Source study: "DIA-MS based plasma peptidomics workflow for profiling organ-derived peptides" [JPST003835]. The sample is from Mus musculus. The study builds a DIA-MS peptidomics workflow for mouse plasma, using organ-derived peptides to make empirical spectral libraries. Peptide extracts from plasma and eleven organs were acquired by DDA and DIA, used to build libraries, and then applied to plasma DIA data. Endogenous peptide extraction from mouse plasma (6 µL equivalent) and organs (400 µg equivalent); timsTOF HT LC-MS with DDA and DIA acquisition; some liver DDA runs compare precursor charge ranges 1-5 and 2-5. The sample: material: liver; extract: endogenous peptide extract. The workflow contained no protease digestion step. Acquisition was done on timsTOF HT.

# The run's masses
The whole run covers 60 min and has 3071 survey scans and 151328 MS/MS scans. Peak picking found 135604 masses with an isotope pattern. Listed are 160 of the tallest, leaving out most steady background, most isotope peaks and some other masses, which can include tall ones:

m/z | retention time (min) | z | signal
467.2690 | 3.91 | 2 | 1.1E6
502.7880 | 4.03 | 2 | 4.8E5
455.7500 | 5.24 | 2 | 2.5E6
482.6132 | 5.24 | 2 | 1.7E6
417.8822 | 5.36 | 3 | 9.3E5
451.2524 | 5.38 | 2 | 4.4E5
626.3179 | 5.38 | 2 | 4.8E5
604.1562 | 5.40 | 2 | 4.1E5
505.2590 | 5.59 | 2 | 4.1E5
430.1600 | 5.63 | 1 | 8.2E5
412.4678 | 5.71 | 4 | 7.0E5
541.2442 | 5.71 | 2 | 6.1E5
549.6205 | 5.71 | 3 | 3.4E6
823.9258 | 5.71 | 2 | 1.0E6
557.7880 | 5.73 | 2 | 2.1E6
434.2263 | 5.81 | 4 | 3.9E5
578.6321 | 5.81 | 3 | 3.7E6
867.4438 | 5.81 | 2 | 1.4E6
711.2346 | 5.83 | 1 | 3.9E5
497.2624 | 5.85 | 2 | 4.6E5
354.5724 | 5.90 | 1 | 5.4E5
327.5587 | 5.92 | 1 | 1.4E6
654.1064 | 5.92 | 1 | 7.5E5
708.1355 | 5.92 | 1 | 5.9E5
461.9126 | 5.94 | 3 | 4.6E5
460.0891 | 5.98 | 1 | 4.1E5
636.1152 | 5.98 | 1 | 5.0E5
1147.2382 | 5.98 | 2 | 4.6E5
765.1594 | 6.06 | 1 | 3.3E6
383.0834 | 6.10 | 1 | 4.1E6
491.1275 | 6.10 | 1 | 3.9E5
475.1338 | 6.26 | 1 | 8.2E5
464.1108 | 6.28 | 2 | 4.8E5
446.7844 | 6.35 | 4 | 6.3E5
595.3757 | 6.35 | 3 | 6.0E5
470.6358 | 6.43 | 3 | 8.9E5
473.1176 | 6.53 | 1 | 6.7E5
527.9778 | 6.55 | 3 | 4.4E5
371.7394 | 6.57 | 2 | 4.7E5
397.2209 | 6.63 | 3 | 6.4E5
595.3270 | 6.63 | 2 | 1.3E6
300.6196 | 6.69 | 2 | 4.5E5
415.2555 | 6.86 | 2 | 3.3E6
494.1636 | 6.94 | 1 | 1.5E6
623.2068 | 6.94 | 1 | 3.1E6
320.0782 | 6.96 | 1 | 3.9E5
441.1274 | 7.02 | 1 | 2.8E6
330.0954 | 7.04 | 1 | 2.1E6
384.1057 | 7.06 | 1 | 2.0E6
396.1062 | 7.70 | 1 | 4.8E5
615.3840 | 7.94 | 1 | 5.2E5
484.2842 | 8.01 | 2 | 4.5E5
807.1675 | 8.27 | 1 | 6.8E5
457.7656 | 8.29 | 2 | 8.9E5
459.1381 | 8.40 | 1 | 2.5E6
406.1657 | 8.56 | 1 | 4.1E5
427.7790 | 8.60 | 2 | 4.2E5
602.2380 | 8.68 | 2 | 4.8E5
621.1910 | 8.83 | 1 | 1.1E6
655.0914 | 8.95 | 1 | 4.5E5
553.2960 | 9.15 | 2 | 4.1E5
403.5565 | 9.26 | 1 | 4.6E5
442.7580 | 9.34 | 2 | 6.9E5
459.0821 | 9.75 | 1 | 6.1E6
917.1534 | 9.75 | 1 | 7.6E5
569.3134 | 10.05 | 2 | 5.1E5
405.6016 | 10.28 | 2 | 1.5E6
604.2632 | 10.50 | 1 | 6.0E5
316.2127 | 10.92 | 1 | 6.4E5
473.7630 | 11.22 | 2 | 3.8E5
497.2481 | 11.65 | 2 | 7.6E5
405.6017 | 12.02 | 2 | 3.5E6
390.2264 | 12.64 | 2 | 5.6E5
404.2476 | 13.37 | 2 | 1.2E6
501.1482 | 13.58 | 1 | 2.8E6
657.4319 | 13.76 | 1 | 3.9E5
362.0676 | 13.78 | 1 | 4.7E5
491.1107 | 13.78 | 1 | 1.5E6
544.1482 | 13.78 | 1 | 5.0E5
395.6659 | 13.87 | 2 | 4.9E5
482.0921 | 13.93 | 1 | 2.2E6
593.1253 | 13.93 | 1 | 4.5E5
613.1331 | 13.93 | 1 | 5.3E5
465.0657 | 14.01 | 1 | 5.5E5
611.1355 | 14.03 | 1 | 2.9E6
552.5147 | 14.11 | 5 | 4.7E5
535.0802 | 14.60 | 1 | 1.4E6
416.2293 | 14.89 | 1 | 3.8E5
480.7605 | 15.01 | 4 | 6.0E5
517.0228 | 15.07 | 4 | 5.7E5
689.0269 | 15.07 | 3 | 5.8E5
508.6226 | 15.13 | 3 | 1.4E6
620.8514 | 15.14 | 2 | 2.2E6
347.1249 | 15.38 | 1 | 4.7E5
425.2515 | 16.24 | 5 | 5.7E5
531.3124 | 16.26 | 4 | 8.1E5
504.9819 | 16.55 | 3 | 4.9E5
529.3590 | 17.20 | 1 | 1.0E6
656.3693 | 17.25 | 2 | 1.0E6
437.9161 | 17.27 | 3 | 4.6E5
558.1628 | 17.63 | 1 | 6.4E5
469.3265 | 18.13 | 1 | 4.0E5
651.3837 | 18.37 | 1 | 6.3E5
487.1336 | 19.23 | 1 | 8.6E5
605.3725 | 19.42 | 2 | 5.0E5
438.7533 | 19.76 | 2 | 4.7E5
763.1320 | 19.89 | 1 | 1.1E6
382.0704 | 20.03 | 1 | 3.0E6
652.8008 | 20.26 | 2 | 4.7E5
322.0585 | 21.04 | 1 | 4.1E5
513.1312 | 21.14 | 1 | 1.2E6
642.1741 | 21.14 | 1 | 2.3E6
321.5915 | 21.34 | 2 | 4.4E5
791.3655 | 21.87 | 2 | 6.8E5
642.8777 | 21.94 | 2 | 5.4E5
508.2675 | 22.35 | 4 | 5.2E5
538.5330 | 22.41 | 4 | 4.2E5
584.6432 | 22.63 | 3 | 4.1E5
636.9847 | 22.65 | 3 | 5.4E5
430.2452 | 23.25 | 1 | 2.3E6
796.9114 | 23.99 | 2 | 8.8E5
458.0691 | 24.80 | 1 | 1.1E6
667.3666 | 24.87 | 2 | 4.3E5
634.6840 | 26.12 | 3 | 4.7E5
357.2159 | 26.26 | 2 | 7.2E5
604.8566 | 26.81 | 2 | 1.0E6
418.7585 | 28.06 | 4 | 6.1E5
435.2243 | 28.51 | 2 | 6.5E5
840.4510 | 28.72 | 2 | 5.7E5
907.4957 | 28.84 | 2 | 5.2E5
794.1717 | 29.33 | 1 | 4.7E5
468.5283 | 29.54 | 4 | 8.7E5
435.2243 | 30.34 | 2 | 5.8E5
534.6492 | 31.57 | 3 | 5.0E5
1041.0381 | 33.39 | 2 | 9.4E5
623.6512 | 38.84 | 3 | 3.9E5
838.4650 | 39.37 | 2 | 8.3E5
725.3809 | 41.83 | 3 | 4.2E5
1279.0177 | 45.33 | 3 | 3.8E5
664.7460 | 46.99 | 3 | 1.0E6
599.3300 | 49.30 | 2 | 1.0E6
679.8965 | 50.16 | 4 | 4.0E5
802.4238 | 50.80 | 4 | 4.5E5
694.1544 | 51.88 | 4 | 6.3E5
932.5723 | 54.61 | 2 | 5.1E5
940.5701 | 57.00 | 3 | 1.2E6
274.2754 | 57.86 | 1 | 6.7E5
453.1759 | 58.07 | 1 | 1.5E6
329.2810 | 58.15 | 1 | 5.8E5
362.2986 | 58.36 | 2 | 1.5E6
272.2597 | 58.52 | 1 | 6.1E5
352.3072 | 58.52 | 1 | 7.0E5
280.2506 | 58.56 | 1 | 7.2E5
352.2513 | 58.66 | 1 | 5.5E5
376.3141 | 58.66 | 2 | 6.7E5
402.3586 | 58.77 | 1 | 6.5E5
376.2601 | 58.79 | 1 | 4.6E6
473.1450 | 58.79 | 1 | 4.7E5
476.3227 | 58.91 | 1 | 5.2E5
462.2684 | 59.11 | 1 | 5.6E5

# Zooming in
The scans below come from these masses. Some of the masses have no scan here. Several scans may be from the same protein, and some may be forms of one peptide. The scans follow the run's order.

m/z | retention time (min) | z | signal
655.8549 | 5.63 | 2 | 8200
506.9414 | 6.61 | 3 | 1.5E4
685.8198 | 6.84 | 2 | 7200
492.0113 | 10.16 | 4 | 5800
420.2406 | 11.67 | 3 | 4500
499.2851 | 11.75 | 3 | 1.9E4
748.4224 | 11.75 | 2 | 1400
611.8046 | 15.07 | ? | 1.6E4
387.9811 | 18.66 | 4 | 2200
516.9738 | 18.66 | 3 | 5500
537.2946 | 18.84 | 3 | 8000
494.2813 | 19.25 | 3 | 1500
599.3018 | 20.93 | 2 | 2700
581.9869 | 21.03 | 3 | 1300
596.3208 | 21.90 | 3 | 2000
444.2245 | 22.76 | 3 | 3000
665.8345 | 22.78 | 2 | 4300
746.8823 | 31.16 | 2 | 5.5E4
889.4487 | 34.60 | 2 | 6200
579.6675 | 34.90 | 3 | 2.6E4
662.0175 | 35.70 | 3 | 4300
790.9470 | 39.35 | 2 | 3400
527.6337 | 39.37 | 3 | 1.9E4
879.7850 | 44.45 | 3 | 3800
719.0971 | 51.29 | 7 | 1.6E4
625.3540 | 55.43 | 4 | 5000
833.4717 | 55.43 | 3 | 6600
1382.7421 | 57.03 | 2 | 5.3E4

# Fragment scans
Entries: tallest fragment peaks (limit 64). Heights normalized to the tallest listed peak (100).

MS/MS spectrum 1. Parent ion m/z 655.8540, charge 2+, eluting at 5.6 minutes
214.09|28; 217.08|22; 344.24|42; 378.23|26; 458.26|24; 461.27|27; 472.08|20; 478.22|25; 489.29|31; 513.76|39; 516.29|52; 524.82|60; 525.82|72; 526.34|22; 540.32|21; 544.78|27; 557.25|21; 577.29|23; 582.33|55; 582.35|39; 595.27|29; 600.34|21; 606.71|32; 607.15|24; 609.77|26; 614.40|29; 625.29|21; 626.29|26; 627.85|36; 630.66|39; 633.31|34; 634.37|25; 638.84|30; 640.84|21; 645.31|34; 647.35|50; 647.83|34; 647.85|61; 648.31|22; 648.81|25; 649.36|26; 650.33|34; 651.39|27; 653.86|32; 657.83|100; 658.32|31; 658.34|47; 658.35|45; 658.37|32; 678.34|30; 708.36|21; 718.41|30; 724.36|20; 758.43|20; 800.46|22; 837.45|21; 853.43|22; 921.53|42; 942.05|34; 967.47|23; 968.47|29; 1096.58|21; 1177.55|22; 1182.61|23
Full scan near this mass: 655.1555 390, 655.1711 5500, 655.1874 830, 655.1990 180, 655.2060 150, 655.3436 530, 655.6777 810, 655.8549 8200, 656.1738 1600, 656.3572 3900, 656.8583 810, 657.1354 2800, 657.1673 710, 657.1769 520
Labelled peaks: {"y5": 625.29, "y6 +V": 724.36, "y8 +DK": 967.47, "y10 +SK": 1182.61, "b3 +KSK": 344.24, "b9^2+": 524.82, "b10^2+ +D": 582.33, "b7-H2O^2+": 378.23, "b9-NH3^2+": 516.29, "precursor-NH3^2+": 647.35, "precursor-NH3^2+ 13C": 647.85, "y8 13C": 968.47}
Best candidate: KSKDKVSFKDE (0.95)

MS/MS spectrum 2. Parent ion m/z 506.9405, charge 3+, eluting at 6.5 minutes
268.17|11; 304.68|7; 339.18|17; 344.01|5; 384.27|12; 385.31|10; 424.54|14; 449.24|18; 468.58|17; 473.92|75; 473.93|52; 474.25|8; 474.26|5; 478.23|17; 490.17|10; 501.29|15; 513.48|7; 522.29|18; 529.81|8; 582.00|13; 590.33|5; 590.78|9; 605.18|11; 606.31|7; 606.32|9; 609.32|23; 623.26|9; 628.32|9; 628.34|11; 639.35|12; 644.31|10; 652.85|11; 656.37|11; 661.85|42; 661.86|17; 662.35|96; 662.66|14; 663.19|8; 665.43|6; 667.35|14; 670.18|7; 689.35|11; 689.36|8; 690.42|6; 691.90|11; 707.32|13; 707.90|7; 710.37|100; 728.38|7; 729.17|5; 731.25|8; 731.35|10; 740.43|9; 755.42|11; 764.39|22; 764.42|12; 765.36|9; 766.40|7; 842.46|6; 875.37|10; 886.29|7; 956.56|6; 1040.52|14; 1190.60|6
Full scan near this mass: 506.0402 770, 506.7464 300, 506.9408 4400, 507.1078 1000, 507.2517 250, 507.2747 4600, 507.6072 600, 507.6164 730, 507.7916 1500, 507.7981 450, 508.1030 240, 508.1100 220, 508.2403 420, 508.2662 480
Labelled peaks: {"y4": 478.23, "y5 +K": 606.32, "y6^2+ +A": 339.18, "y7 +S": 764.39, "y12^2+": 661.85, "y13^2+ +P": 710.37, "y13^3+": 473.92, "b6^2+": 304.68, "b7 +F": 755.42, "b8 +S": 842.46, "y12-H2O^2+": 652.85, "b6-H2O": 590.33}
Best candidate: VPPRSAFSAKRSES (0.99)

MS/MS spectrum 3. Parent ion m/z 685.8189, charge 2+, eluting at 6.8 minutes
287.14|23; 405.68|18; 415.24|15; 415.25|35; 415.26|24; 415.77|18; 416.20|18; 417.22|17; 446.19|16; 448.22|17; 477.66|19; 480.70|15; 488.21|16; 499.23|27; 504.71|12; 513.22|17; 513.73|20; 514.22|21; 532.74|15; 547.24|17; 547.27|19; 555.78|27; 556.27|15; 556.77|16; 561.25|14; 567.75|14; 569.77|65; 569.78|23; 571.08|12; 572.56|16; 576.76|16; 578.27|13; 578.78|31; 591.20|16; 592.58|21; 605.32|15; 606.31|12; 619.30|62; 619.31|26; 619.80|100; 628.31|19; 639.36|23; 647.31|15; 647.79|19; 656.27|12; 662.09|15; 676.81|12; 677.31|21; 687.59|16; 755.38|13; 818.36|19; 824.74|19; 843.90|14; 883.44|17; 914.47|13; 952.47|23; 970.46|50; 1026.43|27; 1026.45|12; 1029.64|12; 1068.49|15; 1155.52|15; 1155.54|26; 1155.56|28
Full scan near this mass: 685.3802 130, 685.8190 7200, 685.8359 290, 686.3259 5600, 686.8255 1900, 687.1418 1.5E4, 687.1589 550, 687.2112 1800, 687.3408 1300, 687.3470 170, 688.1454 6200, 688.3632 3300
Labelled peaks: {"y5": 639.36, "y7 +ED": 883.44, "y8 +S": 970.46, "y10 +AN": 1155.54, "y10^2+": 578.27, "b3 +SQA": 287.14, "b5 +NS": 488.21, "b9^2+": 513.22, "b10^2+ +L": 569.77, "b11^2+ +V": 619.30, "b9-NH3^2+": 504.71, "b10-NH3^2+": 561.25, "precursor-H2O^2+": 676.81, "precursor-NH3^2+": 677.31, "b9^2+ 13C": 513.73, "b9^2+ 13C2": 514.22}
Best candidate: SQANSEDRHLVD (0.99)

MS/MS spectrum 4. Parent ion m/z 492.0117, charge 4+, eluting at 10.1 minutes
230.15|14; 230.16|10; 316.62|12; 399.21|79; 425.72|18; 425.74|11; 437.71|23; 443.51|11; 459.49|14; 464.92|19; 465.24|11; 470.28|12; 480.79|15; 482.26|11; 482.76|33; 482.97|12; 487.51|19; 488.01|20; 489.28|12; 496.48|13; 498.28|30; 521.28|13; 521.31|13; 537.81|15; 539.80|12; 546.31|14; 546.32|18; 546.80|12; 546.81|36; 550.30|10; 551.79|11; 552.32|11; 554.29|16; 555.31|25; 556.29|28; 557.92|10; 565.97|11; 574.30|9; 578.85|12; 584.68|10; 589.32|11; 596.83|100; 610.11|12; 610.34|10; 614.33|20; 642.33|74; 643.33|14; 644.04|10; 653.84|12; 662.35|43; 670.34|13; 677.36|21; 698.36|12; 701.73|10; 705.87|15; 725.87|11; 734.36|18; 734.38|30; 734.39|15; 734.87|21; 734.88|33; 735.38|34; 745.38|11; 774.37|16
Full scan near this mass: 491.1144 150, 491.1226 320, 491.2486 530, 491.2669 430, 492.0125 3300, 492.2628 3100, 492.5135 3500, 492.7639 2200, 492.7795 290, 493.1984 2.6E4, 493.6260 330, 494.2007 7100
Labelled peaks: {"y7^2+": 425.72, "y8^2+ +I": 482.26, "y9^2+ +K": 546.31, "y10^2+ +T": 596.83, "y11^2+ +M": 662.35, "y12^2+ +S": 705.87, "y13^2+ +G": 734.38, "b5": 399.21, "b6 +V": 498.28, "b7 +G": 555.31, "b8 +S": 642.33, "b10^2+ +MT": 437.71, "y4-NH3": 556.29, "y6-NH3": 670.34, "y11-NH3^2+": 653.84, "y13-NH3^2+": 725.87, "a8": 614.33, "precursor-H2O^4+": 487.51, "int. TK": 230.15, "y13^2+ 13C": 734.88, "y13^2+ 13C2": 735.38}
Best candidate: RGGAGVGSMTKIYGGRQRN (0.90)

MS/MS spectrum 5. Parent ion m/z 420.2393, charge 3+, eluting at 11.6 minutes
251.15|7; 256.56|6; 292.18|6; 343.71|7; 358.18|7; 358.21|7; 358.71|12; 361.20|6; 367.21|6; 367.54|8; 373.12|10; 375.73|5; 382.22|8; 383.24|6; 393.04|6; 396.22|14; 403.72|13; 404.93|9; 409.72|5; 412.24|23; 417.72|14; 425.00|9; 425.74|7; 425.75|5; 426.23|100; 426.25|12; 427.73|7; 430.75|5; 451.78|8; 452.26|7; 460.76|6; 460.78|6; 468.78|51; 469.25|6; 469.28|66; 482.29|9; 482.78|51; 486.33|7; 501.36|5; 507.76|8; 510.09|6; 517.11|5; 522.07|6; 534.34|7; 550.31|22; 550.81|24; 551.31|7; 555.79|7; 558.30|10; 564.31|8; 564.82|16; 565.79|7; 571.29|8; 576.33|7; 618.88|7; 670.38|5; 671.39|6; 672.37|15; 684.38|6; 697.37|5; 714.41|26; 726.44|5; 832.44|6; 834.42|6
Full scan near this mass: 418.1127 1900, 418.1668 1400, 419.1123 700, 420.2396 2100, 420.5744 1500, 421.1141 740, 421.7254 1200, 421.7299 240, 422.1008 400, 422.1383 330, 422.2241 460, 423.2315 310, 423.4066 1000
Labelled peaks: {"b6": 558.30, "b7 +R": 714.41, "b8^2+ +H": 426.23, "b9^2+ +L": 482.78, "b10^2+ +Y": 564.31, "y5-NH3": 684.38, "b5-H2O": 469.25, "b7-NH3": 697.37, "b8-NH3^2+": 417.72, "b10-NH3^2+": 555.79}
Best candidate: RAASTARHLYL (0.95)

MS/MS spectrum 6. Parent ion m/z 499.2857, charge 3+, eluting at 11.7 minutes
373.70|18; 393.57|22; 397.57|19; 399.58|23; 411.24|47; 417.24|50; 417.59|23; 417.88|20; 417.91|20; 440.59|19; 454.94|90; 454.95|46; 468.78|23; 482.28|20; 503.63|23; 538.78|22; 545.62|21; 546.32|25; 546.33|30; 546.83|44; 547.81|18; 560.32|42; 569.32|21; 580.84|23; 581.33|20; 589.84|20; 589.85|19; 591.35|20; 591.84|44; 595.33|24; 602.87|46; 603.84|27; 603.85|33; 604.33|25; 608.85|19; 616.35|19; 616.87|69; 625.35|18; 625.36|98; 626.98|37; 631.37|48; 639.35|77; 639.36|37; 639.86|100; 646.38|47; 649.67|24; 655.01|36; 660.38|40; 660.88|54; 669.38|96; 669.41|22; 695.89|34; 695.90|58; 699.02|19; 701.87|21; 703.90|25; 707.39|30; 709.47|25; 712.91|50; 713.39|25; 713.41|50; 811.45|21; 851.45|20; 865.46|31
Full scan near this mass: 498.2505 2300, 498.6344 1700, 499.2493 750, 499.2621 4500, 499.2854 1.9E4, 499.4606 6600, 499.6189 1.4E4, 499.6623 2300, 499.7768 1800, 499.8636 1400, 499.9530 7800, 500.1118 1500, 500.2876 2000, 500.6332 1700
Labelled peaks: {"y6": 631.37, "y11^2+": 591.35, "y13^2+ +GV": 669.38, "y14^2+ +S": 712.91, "b9": 865.46, "b13^2+": 639.35, "b14^2+ +L": 695.90, "y13-H2O^2+": 660.38, "y13-NH3^2+": 660.88, "y14-H2O^2+": 703.90, "b13^2+ 13C": 639.86, "y14^2+ 13C": 713.41}
Best candidate: ASGVGRSHIKNGLLS (0.90)

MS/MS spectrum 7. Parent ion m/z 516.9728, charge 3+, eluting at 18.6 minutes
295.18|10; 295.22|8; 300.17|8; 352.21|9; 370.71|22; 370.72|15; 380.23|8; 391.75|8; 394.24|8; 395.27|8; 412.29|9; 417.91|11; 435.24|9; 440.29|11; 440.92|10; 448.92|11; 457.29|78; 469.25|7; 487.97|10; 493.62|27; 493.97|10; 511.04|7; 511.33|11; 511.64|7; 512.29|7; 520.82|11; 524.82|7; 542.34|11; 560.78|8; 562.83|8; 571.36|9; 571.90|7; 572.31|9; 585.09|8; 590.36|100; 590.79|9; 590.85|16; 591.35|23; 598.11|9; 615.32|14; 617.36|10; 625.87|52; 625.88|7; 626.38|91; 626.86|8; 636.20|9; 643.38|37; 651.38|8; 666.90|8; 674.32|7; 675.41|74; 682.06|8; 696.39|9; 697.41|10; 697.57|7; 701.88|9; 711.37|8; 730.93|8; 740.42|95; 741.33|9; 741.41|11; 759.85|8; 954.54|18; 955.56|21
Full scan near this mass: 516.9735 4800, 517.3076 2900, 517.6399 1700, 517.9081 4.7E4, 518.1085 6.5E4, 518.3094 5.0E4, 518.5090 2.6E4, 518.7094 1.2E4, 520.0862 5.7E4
Labelled peaks: {"y4": 457.29, "y5 +W": 643.38, "y6 +P": 740.42, "y6^2+": 370.71, "y8 +TL": 954.54, "y10^2+ +PK": 590.36, "y11^2+ +A": 625.87, "y12^2+ +V": 675.41, "b7": 696.39, "y11-NH3^2+": 617.36, "y12-NH3^2+": 666.90, "y13-NH3^2+": 730.93, "int. PKTL": 440.29, "int. WGPK": 469.25}
Best candidate: AQVAPKTLPWGPKR (0.99)

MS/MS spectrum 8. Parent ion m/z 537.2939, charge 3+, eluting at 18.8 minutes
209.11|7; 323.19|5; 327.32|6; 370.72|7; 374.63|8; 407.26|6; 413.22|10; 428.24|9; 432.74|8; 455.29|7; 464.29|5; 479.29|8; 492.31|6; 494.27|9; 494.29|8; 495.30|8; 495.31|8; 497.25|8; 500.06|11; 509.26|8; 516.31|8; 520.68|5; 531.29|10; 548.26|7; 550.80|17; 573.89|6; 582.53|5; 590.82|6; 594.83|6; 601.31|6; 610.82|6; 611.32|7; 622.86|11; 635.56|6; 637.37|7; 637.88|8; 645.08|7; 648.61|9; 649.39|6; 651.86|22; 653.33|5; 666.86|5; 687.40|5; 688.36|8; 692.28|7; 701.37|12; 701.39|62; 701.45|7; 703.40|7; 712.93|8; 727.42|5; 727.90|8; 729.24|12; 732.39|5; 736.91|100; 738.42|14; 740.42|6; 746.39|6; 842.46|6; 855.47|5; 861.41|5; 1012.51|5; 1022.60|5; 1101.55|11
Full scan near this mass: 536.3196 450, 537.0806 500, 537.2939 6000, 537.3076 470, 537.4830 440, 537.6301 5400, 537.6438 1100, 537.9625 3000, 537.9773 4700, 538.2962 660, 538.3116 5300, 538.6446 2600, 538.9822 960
Labelled peaks: {"y8^2+": 509.26, "y11^2+ +ALT": 651.86, "y12^2+ +V": 701.39, "y13^2+ +A": 736.91, "b8^2+": 432.74, "y9-NH3": 1101.55, "y9-H2O^2+": 550.80, "y13-H2O^2+": 727.90, "b12-NH3^2+": 666.86, "precursor-H2O^3+": 531.29}
Best candidate: HAVALTRDSERLLE (0.90)

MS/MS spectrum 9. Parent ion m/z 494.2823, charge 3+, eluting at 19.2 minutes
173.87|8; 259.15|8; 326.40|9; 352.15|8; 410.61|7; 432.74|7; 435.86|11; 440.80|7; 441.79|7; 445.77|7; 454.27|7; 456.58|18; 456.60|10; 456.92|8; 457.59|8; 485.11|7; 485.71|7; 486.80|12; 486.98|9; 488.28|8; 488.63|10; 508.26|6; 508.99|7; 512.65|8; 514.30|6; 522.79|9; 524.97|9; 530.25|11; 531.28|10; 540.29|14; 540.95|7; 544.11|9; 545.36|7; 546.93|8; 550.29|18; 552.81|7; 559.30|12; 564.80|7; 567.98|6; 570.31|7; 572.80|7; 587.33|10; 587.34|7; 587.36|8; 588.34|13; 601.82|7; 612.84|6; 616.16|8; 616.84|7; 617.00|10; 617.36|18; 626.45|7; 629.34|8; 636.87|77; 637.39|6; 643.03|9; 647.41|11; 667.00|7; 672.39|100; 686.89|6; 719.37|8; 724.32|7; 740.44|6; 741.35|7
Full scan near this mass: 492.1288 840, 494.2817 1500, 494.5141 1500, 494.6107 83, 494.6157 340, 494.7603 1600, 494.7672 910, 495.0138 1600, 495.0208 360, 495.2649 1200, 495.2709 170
Compared with scan 8, this peptide measures about 129.03 Da lighter. Shared peaks include that scan's b8^2+. Shifted by that mass, divided by the ion's charge: that scan's y11^2+ to 587.33 (y10^2+ here), y12^2+ to 636.87 (y11^2+ here), y13^2+ to 672.39 (y12^2+ here).
Labelled peaks: {"y5": 617.36, "y10^2+": 587.33, "y11^2+ +V": 636.87, "y12^2+ +A": 672.39, "b8^2+": 432.74, "precursor-H2O^3+": 488.28}
Best candidate: HAVALTRDSERLL (0.90)

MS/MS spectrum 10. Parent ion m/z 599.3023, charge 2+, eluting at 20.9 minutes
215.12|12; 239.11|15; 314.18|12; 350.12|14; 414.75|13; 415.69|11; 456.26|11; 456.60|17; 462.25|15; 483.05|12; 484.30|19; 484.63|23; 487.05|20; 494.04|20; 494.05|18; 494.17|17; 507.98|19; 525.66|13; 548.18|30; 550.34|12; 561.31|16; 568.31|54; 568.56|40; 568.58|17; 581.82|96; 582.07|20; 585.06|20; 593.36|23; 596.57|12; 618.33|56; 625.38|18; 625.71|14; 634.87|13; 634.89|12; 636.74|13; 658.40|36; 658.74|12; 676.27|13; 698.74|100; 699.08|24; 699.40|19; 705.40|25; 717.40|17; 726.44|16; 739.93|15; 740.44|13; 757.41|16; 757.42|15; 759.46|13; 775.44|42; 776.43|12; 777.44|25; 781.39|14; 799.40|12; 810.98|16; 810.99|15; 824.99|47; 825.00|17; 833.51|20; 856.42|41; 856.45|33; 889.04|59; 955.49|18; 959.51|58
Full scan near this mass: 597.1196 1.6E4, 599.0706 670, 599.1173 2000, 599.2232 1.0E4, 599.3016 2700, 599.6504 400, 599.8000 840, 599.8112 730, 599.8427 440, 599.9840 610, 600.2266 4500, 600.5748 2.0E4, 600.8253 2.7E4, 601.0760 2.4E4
Labelled peaks: {"y2 +YG": 239.11, "y7": 799.40, "y8 +G": 856.42, "y9 +V": 955.49, "b11": 959.51, "y7-H2O": 781.39}
Best candidate: GGAGVGSMTKIYG (0.90)

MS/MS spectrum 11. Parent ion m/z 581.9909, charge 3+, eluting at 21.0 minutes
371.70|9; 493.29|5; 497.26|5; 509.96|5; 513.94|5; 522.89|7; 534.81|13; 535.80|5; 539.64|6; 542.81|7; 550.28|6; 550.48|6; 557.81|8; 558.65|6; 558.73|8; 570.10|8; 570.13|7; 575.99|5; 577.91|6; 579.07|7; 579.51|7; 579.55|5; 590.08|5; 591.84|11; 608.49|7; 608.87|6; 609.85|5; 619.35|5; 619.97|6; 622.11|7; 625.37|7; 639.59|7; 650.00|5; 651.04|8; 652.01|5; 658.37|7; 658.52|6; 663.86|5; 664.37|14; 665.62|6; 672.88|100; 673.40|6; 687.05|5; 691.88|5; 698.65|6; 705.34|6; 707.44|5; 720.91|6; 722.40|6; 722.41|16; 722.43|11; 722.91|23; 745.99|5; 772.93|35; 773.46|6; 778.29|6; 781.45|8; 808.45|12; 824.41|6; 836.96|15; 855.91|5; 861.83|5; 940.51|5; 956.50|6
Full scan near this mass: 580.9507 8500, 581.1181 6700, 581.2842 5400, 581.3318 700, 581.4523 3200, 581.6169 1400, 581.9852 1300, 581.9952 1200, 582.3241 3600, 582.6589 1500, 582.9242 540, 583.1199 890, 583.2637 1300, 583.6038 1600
Labelled peaks: {"y9^2+": 534.81, "y11^2+ +YI": 672.88, "y12^2+ +V": 722.41, "y13^2+ +T": 772.93, "y14^2+ +A": 808.45, "y15^2+ +G": 836.96, "y11-NH3^2+": 664.37, "precursor-H2O^3+": 575.99, "y12^2+ 13C": 722.91}
Best candidate: AGATVYITGRHLDTLR (0.90)

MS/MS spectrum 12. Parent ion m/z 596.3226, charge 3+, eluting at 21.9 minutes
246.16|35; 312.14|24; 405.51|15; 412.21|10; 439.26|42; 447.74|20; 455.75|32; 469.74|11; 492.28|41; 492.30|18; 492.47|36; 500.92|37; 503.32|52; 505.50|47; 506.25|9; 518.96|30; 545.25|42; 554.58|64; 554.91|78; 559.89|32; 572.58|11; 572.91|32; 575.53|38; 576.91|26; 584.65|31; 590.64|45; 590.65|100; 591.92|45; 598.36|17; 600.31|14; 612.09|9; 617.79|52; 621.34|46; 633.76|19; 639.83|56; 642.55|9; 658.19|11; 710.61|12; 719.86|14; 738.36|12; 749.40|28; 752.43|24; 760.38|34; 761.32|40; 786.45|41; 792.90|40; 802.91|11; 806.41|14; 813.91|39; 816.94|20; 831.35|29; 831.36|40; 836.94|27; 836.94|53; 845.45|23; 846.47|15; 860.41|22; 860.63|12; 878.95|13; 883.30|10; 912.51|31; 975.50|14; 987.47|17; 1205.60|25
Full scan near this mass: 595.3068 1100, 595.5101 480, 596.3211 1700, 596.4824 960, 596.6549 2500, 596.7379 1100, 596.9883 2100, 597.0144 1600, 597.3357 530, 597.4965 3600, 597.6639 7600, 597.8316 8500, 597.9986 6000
Labelled peaks: {"y2 +RA": 246.16, "y4 +FV": 492.30, "y5 +E": 621.34, "y6 +Q": 749.40, "y10": 1205.60, "y14^2+": 816.94, "y15^2+ +G": 845.45, "b9^2+": 455.75, "y15-NH3^2+": 836.94, "b12-NH3^2+": 639.83, "precursor-NH3^3+": 590.64}
Best candidate: PGVTVKDVNQQEFVRA (0.99)

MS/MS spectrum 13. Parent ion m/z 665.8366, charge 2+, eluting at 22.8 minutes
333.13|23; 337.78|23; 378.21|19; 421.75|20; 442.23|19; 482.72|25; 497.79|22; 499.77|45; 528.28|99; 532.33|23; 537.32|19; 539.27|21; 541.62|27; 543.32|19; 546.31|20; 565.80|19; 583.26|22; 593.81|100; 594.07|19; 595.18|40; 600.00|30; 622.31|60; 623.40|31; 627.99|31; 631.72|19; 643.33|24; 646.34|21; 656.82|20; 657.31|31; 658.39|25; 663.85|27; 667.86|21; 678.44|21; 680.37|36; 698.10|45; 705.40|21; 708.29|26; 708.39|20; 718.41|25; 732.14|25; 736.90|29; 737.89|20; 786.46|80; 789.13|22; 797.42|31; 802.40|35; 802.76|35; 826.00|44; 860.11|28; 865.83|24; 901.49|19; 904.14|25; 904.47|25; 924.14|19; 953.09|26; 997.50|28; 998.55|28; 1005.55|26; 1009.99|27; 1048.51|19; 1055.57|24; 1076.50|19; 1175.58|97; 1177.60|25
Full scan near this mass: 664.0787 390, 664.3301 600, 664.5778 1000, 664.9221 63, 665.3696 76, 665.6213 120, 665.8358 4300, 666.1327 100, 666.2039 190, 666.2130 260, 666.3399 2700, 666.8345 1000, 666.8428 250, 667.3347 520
Labelled peaks: {"y5": 623.40, "y6 +Y": 786.46, "y7 +D": 901.49, "y8 +P": 998.55, "y8^2+": 499.77, "y9 +G": 1055.57, "y9^2+": 528.28, "y10^2+ +M": 593.81, "y11^2+ +G": 622.31, "b4": 333.13, "b11": 1175.58, "precursor-H2O^2+": 656.82, "precursor-NH3^2+": 657.31}
Best candidate: SGMGPDYRVLVH (0.99)

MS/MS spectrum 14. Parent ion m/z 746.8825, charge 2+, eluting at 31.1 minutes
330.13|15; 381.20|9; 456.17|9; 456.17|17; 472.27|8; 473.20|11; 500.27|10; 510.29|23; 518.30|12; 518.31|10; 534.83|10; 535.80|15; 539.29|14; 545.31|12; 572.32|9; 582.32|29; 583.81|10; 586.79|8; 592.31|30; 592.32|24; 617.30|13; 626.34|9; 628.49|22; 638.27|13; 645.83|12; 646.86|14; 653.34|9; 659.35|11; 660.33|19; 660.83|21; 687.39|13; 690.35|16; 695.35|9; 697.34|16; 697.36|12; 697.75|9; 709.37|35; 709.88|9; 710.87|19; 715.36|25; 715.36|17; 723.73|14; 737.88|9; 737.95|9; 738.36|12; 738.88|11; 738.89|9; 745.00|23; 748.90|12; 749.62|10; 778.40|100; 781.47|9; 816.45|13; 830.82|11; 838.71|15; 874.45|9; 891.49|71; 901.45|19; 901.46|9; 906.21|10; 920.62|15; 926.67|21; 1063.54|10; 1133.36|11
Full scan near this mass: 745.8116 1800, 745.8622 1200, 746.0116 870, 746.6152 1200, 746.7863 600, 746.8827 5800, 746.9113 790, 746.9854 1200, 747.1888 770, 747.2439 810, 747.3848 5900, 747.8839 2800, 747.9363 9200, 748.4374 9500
Labelled peaks: {"y6": 592.32, "y7 +W": 778.40, "y8 +L": 891.49, "y9^2+ +K": 510.29, "y11^2+ +SG": 582.32, "y13^2+ +SE": 690.35, "b3 +[Acetyl]-ASE": 330.13, "b7": 715.36, "b8 +W": 901.45, "b13^2+": 709.37, "y8-NH3": 874.45, "b5-H2O": 456.17, "b7-H2O": 697.36, "precursor-H2O^2+": 737.88, "precursor-NH3^2+": 738.36}
Best candidate: [Acetyl]-ASESGKLWGGRFVG (0.99)

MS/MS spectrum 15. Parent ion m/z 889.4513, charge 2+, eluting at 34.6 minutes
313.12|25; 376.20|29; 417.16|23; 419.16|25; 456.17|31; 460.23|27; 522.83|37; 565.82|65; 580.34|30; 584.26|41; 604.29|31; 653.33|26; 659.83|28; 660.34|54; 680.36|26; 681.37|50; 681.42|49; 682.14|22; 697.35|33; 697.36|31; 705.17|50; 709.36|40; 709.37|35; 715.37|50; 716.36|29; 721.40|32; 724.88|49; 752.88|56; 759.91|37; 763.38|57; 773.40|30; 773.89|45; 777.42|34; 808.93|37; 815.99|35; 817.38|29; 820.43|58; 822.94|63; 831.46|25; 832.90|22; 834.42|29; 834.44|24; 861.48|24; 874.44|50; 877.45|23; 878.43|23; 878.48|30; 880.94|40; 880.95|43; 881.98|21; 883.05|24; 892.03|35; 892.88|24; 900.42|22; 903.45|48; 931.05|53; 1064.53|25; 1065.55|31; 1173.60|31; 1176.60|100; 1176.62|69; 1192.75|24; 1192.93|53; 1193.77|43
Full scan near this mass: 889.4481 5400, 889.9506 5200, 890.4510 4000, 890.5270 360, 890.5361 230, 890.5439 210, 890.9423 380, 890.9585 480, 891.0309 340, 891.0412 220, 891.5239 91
Compared with scan 14, this peptide measures about 285.14 Da heavier. Shared peaks include that scan's b7 and b13^2+. Shifted by that mass, divided by the ion's charge: scan 14's y6 to 877.45 (y9 here), y8 to 1176.62 (y11 here), y11^2+ to 724.88 (y14^2+ here).
Labelled peaks: {"y8": 820.43, "y9 +G": 877.45, "y11 +LW": 1176.62, "y13^2+ +GK": 681.37, "y14^2+ +S": 724.88, "b4": 417.16, "b7 +GKL": 715.37, "b12^2+": 659.83, "b13^2+ +V": 709.37, "b15^2+ +GA": 773.40, "b16^2+ +V": 822.94, "b5-H2O": 456.17, "b6-H2O": 584.26, "b7-H2O": 697.35, "precursor-NH3^2+": 880.94}
Best candidate: [Acetyl]-ASESGKLWGGRFVGAVD (0.99)

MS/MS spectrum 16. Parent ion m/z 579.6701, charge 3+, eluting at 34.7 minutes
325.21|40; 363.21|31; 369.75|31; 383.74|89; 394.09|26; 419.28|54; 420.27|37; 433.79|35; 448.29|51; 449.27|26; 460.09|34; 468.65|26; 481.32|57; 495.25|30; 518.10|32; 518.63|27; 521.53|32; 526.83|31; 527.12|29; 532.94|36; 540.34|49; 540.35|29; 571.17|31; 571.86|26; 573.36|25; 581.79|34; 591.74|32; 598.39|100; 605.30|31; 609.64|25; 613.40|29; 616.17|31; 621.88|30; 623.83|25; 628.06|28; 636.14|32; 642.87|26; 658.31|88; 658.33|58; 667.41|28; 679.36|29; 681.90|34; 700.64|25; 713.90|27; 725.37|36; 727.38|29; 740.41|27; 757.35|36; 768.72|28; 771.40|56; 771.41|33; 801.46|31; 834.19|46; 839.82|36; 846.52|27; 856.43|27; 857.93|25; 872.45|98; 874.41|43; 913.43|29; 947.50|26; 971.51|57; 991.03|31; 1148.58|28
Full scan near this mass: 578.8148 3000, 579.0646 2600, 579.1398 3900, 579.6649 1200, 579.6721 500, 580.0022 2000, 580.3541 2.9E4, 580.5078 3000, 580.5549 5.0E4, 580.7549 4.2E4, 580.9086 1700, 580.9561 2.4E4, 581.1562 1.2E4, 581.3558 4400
Labelled peaks: {"y4": 495.25, "y6 +LY": 771.40, "y7 +T": 872.45, "y8 +V": 971.51, "b4": 481.32, "b5 +W": 667.41, "b6^2+ +V": 383.74, "b9^2+ +VTL": 540.34, "b10^2+ +Y": 621.88}
Best candidate: RVPKWVVTLYNSKF (0.99)

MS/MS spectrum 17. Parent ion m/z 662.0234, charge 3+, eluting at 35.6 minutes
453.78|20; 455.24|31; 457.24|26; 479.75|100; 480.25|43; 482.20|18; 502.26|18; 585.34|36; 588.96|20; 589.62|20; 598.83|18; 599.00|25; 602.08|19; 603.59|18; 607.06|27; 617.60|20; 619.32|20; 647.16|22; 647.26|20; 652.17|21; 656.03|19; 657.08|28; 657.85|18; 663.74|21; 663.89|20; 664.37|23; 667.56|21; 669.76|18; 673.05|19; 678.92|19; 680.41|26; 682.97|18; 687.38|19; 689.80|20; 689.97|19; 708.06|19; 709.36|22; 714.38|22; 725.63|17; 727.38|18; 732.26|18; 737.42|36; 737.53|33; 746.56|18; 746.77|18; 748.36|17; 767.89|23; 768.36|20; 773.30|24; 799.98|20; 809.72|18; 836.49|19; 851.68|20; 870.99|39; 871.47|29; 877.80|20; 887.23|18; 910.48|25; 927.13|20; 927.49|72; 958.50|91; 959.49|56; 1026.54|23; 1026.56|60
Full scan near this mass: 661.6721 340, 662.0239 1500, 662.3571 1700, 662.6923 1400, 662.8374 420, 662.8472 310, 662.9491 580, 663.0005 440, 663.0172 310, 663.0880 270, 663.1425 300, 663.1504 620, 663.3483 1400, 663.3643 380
Labelled peaks: {"y4": 457.24, "y5 +K": 585.34, "y6 +E": 714.38, "y8 +PF": 958.50, "y8^2+": 479.75, "b7": 727.38, "b9 +LS": 927.49, "b10 +V": 1026.56, "b7-H2O": 709.36, "b9-NH3": 910.48, "b9-H2O^2+": 455.24}
Best candidate: DEAAARLLSVPFEKHSTL (0.90)

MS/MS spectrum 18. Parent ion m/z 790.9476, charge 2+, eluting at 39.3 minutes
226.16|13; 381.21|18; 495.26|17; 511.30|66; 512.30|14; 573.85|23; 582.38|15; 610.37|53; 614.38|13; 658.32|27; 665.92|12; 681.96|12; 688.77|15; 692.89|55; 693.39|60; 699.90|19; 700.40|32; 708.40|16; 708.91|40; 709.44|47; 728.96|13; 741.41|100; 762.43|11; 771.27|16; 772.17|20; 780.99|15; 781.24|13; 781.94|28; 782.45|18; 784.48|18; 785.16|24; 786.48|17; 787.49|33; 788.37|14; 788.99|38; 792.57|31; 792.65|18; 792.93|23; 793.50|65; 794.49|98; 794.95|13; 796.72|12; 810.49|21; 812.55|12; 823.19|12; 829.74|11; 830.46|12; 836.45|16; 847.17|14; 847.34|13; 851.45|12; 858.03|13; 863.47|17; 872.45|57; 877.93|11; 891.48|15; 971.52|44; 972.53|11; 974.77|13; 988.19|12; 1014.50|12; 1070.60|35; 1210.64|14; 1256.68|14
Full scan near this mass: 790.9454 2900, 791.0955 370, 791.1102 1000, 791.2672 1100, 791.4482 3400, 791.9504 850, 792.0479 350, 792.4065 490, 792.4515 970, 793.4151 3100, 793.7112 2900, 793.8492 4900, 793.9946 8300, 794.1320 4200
Relative to scan 16, the neutral mass is about 156.11 Da lighter. Recurring here: that scan's y4, y7 and y8. Shifted by that mass: that scan's b5 to 511.30 (b4 here).
Labelled peaks: {"y3 +SKF": 381.21, "y4 +N": 495.26, "y5 +Y": 658.32, "y7 +TL": 872.45, "y8 +V": 971.52, "y9 +V": 1070.60, "y10 +W": 1256.68, "y11^2+ +K": 692.89, "y12^2+ +P": 741.41, "b4": 511.30, "b5 +V": 610.37, "b6 +V": 709.44, "b7 +T": 810.49, "b12^2+": 708.40, "b12-NH3^2+": 699.90, "a5": 582.38, "precursor-H2O^2+": 781.94, "y11^2+ 13C": 693.39, "b12-NH3^2+ 13C": 700.40}
Best candidate: VPKWVVTLYNSKF (0.99)

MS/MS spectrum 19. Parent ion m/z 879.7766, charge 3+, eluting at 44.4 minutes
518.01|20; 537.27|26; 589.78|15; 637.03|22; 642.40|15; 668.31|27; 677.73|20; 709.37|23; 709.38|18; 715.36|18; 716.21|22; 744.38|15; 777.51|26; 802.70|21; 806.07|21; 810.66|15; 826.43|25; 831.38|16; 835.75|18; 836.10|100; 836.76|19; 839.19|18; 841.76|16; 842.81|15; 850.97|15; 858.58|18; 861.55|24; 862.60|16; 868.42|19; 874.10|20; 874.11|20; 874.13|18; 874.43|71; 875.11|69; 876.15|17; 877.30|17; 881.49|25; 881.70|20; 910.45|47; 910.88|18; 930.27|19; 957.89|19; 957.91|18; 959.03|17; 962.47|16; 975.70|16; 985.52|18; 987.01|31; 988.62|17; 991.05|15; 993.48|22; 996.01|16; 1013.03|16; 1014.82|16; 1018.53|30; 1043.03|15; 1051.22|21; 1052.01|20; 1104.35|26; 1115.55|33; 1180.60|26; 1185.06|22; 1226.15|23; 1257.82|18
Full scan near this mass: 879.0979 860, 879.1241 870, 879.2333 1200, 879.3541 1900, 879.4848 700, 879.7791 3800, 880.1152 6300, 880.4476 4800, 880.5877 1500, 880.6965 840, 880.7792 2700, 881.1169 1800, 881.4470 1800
Labelled peaks: {"y4": 537.27, "y5 +M": 668.31, "y8 +DPI": 993.48, "y18^2+": 1018.53, "b7": 715.36, "b13^2+": 709.37, "b19^2+": 985.52, "b21^2+ +ME": 1115.55, "precursor-NH3^3+": 874.10}
Best candidate: [Acetyl]-ASESGKLWGGRFVGAVDPIMEKFN (0.90)

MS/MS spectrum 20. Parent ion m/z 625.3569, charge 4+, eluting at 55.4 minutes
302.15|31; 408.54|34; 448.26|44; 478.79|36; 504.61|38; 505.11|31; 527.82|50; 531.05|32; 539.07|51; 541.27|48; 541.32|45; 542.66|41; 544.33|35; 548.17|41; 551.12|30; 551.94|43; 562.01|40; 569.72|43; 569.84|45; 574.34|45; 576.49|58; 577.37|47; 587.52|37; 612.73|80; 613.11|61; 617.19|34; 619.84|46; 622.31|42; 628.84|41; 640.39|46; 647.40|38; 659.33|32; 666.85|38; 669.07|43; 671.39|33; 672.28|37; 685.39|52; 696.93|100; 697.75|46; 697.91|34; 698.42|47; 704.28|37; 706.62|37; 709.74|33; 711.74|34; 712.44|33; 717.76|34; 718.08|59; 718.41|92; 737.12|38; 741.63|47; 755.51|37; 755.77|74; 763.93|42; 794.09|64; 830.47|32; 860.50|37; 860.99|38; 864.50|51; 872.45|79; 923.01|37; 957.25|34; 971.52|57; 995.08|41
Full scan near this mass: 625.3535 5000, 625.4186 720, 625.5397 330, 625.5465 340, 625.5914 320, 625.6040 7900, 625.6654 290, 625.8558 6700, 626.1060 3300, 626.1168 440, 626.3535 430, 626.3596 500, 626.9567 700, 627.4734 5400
Labelled peaks: {"y7": 872.45, "y8 +V": 971.52, "y10^2+ +WV": 628.84, "y17^3+": 685.39, "b15^2+": 864.50}
Best candidate: SFLPGFLRVPKWVVTLYNSKF (0.90)

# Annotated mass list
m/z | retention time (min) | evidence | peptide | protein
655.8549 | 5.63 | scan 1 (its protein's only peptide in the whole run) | KSKDKVSFKDE | Stxbp3 (rests on one peptide)
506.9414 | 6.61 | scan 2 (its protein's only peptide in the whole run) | VPPRSAFSAKRSES | C1qtnf5 (rests on one peptide)
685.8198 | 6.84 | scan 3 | SQANSEDRHLVD | Cdkn1b
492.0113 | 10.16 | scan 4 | RGGAGVGSMTKIYGGRQRN | Rps19
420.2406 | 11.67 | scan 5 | RAASTARHLYL | Rps19
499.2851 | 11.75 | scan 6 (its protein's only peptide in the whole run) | ASGVGRSHIKNGLLS | Mpp1 (rests on one peptide)
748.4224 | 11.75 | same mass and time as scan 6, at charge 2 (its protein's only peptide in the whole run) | ASGVGRSHIKNGLLS | Mpp1 (rests on one peptide)
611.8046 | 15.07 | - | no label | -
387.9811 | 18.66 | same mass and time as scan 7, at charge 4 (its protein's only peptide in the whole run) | AQVAPKTLPWGPKR | Hdlbp (rests on one peptide)
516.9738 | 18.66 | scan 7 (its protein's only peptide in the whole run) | AQVAPKTLPWGPKR | Hdlbp (rests on one peptide)
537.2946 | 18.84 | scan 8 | HAVALTRDSERLLE | Asl
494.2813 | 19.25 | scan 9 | HAVALTRDSERLL | Asl
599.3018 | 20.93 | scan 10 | GGAGVGSMTKIYG | Rps19
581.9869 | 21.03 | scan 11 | AGATVYITGRHLDTLR | Dhrs1
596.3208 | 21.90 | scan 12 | PGVTVKDVNQQEFVRA | Rps19
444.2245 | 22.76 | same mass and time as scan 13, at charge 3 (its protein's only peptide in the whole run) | SGMGPDYRVLVH | Psma2 (rests on one peptide)
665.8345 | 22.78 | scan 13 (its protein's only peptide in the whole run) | SGMGPDYRVLVH | Psma2 (rests on one peptide)
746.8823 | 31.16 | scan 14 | [Acetyl]-ASESGKLWGGRFVG | Asl
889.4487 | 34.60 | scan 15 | [Acetyl]-ASESGKLWGGRFVGAVD | Asl
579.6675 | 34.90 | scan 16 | RVPKWVVTLYNSKF | Dhrs1
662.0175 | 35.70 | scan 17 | DEAAARLLSVPFEKHSTL | Pgls
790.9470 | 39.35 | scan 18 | VPKWVVTLYNSKF | Dhrs1
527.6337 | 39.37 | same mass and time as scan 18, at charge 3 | VPKWVVTLYNSKF | Dhrs1
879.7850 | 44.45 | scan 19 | [Acetyl]-ASESGKLWGGRFVGAVDPIMEKFN | Asl
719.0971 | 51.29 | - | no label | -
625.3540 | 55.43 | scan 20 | SFLPGFLRVPKWVVTLYNSKF | Dhrs1
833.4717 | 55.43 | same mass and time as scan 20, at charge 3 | SFLPGFLRVPKWVVTLYNSKF | Dhrs1
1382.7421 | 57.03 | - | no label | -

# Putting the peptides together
- Scans 4, 5, 10 and 12: 4 peptides of Small ribosomal subunit protein eS19 (Rps19, Q9CZX8). These scans cover residues 2-17 and 56-85 of its 145 residues.
- Scans 8, 9, 14, 15 and 19: 5 peptides of Argininosuccinate lyase (Asl, Q91YI0). These scans cover residues 2-25 and 176-189 of its 464 residues.
- Scans 11, 16, 18 and 20: 4 peptides of Dehydrogenase/reductase SDR family member 1 (Dhrs1, Q99L04). These scans cover residues 30-45 and 293-313 of its 313 residues.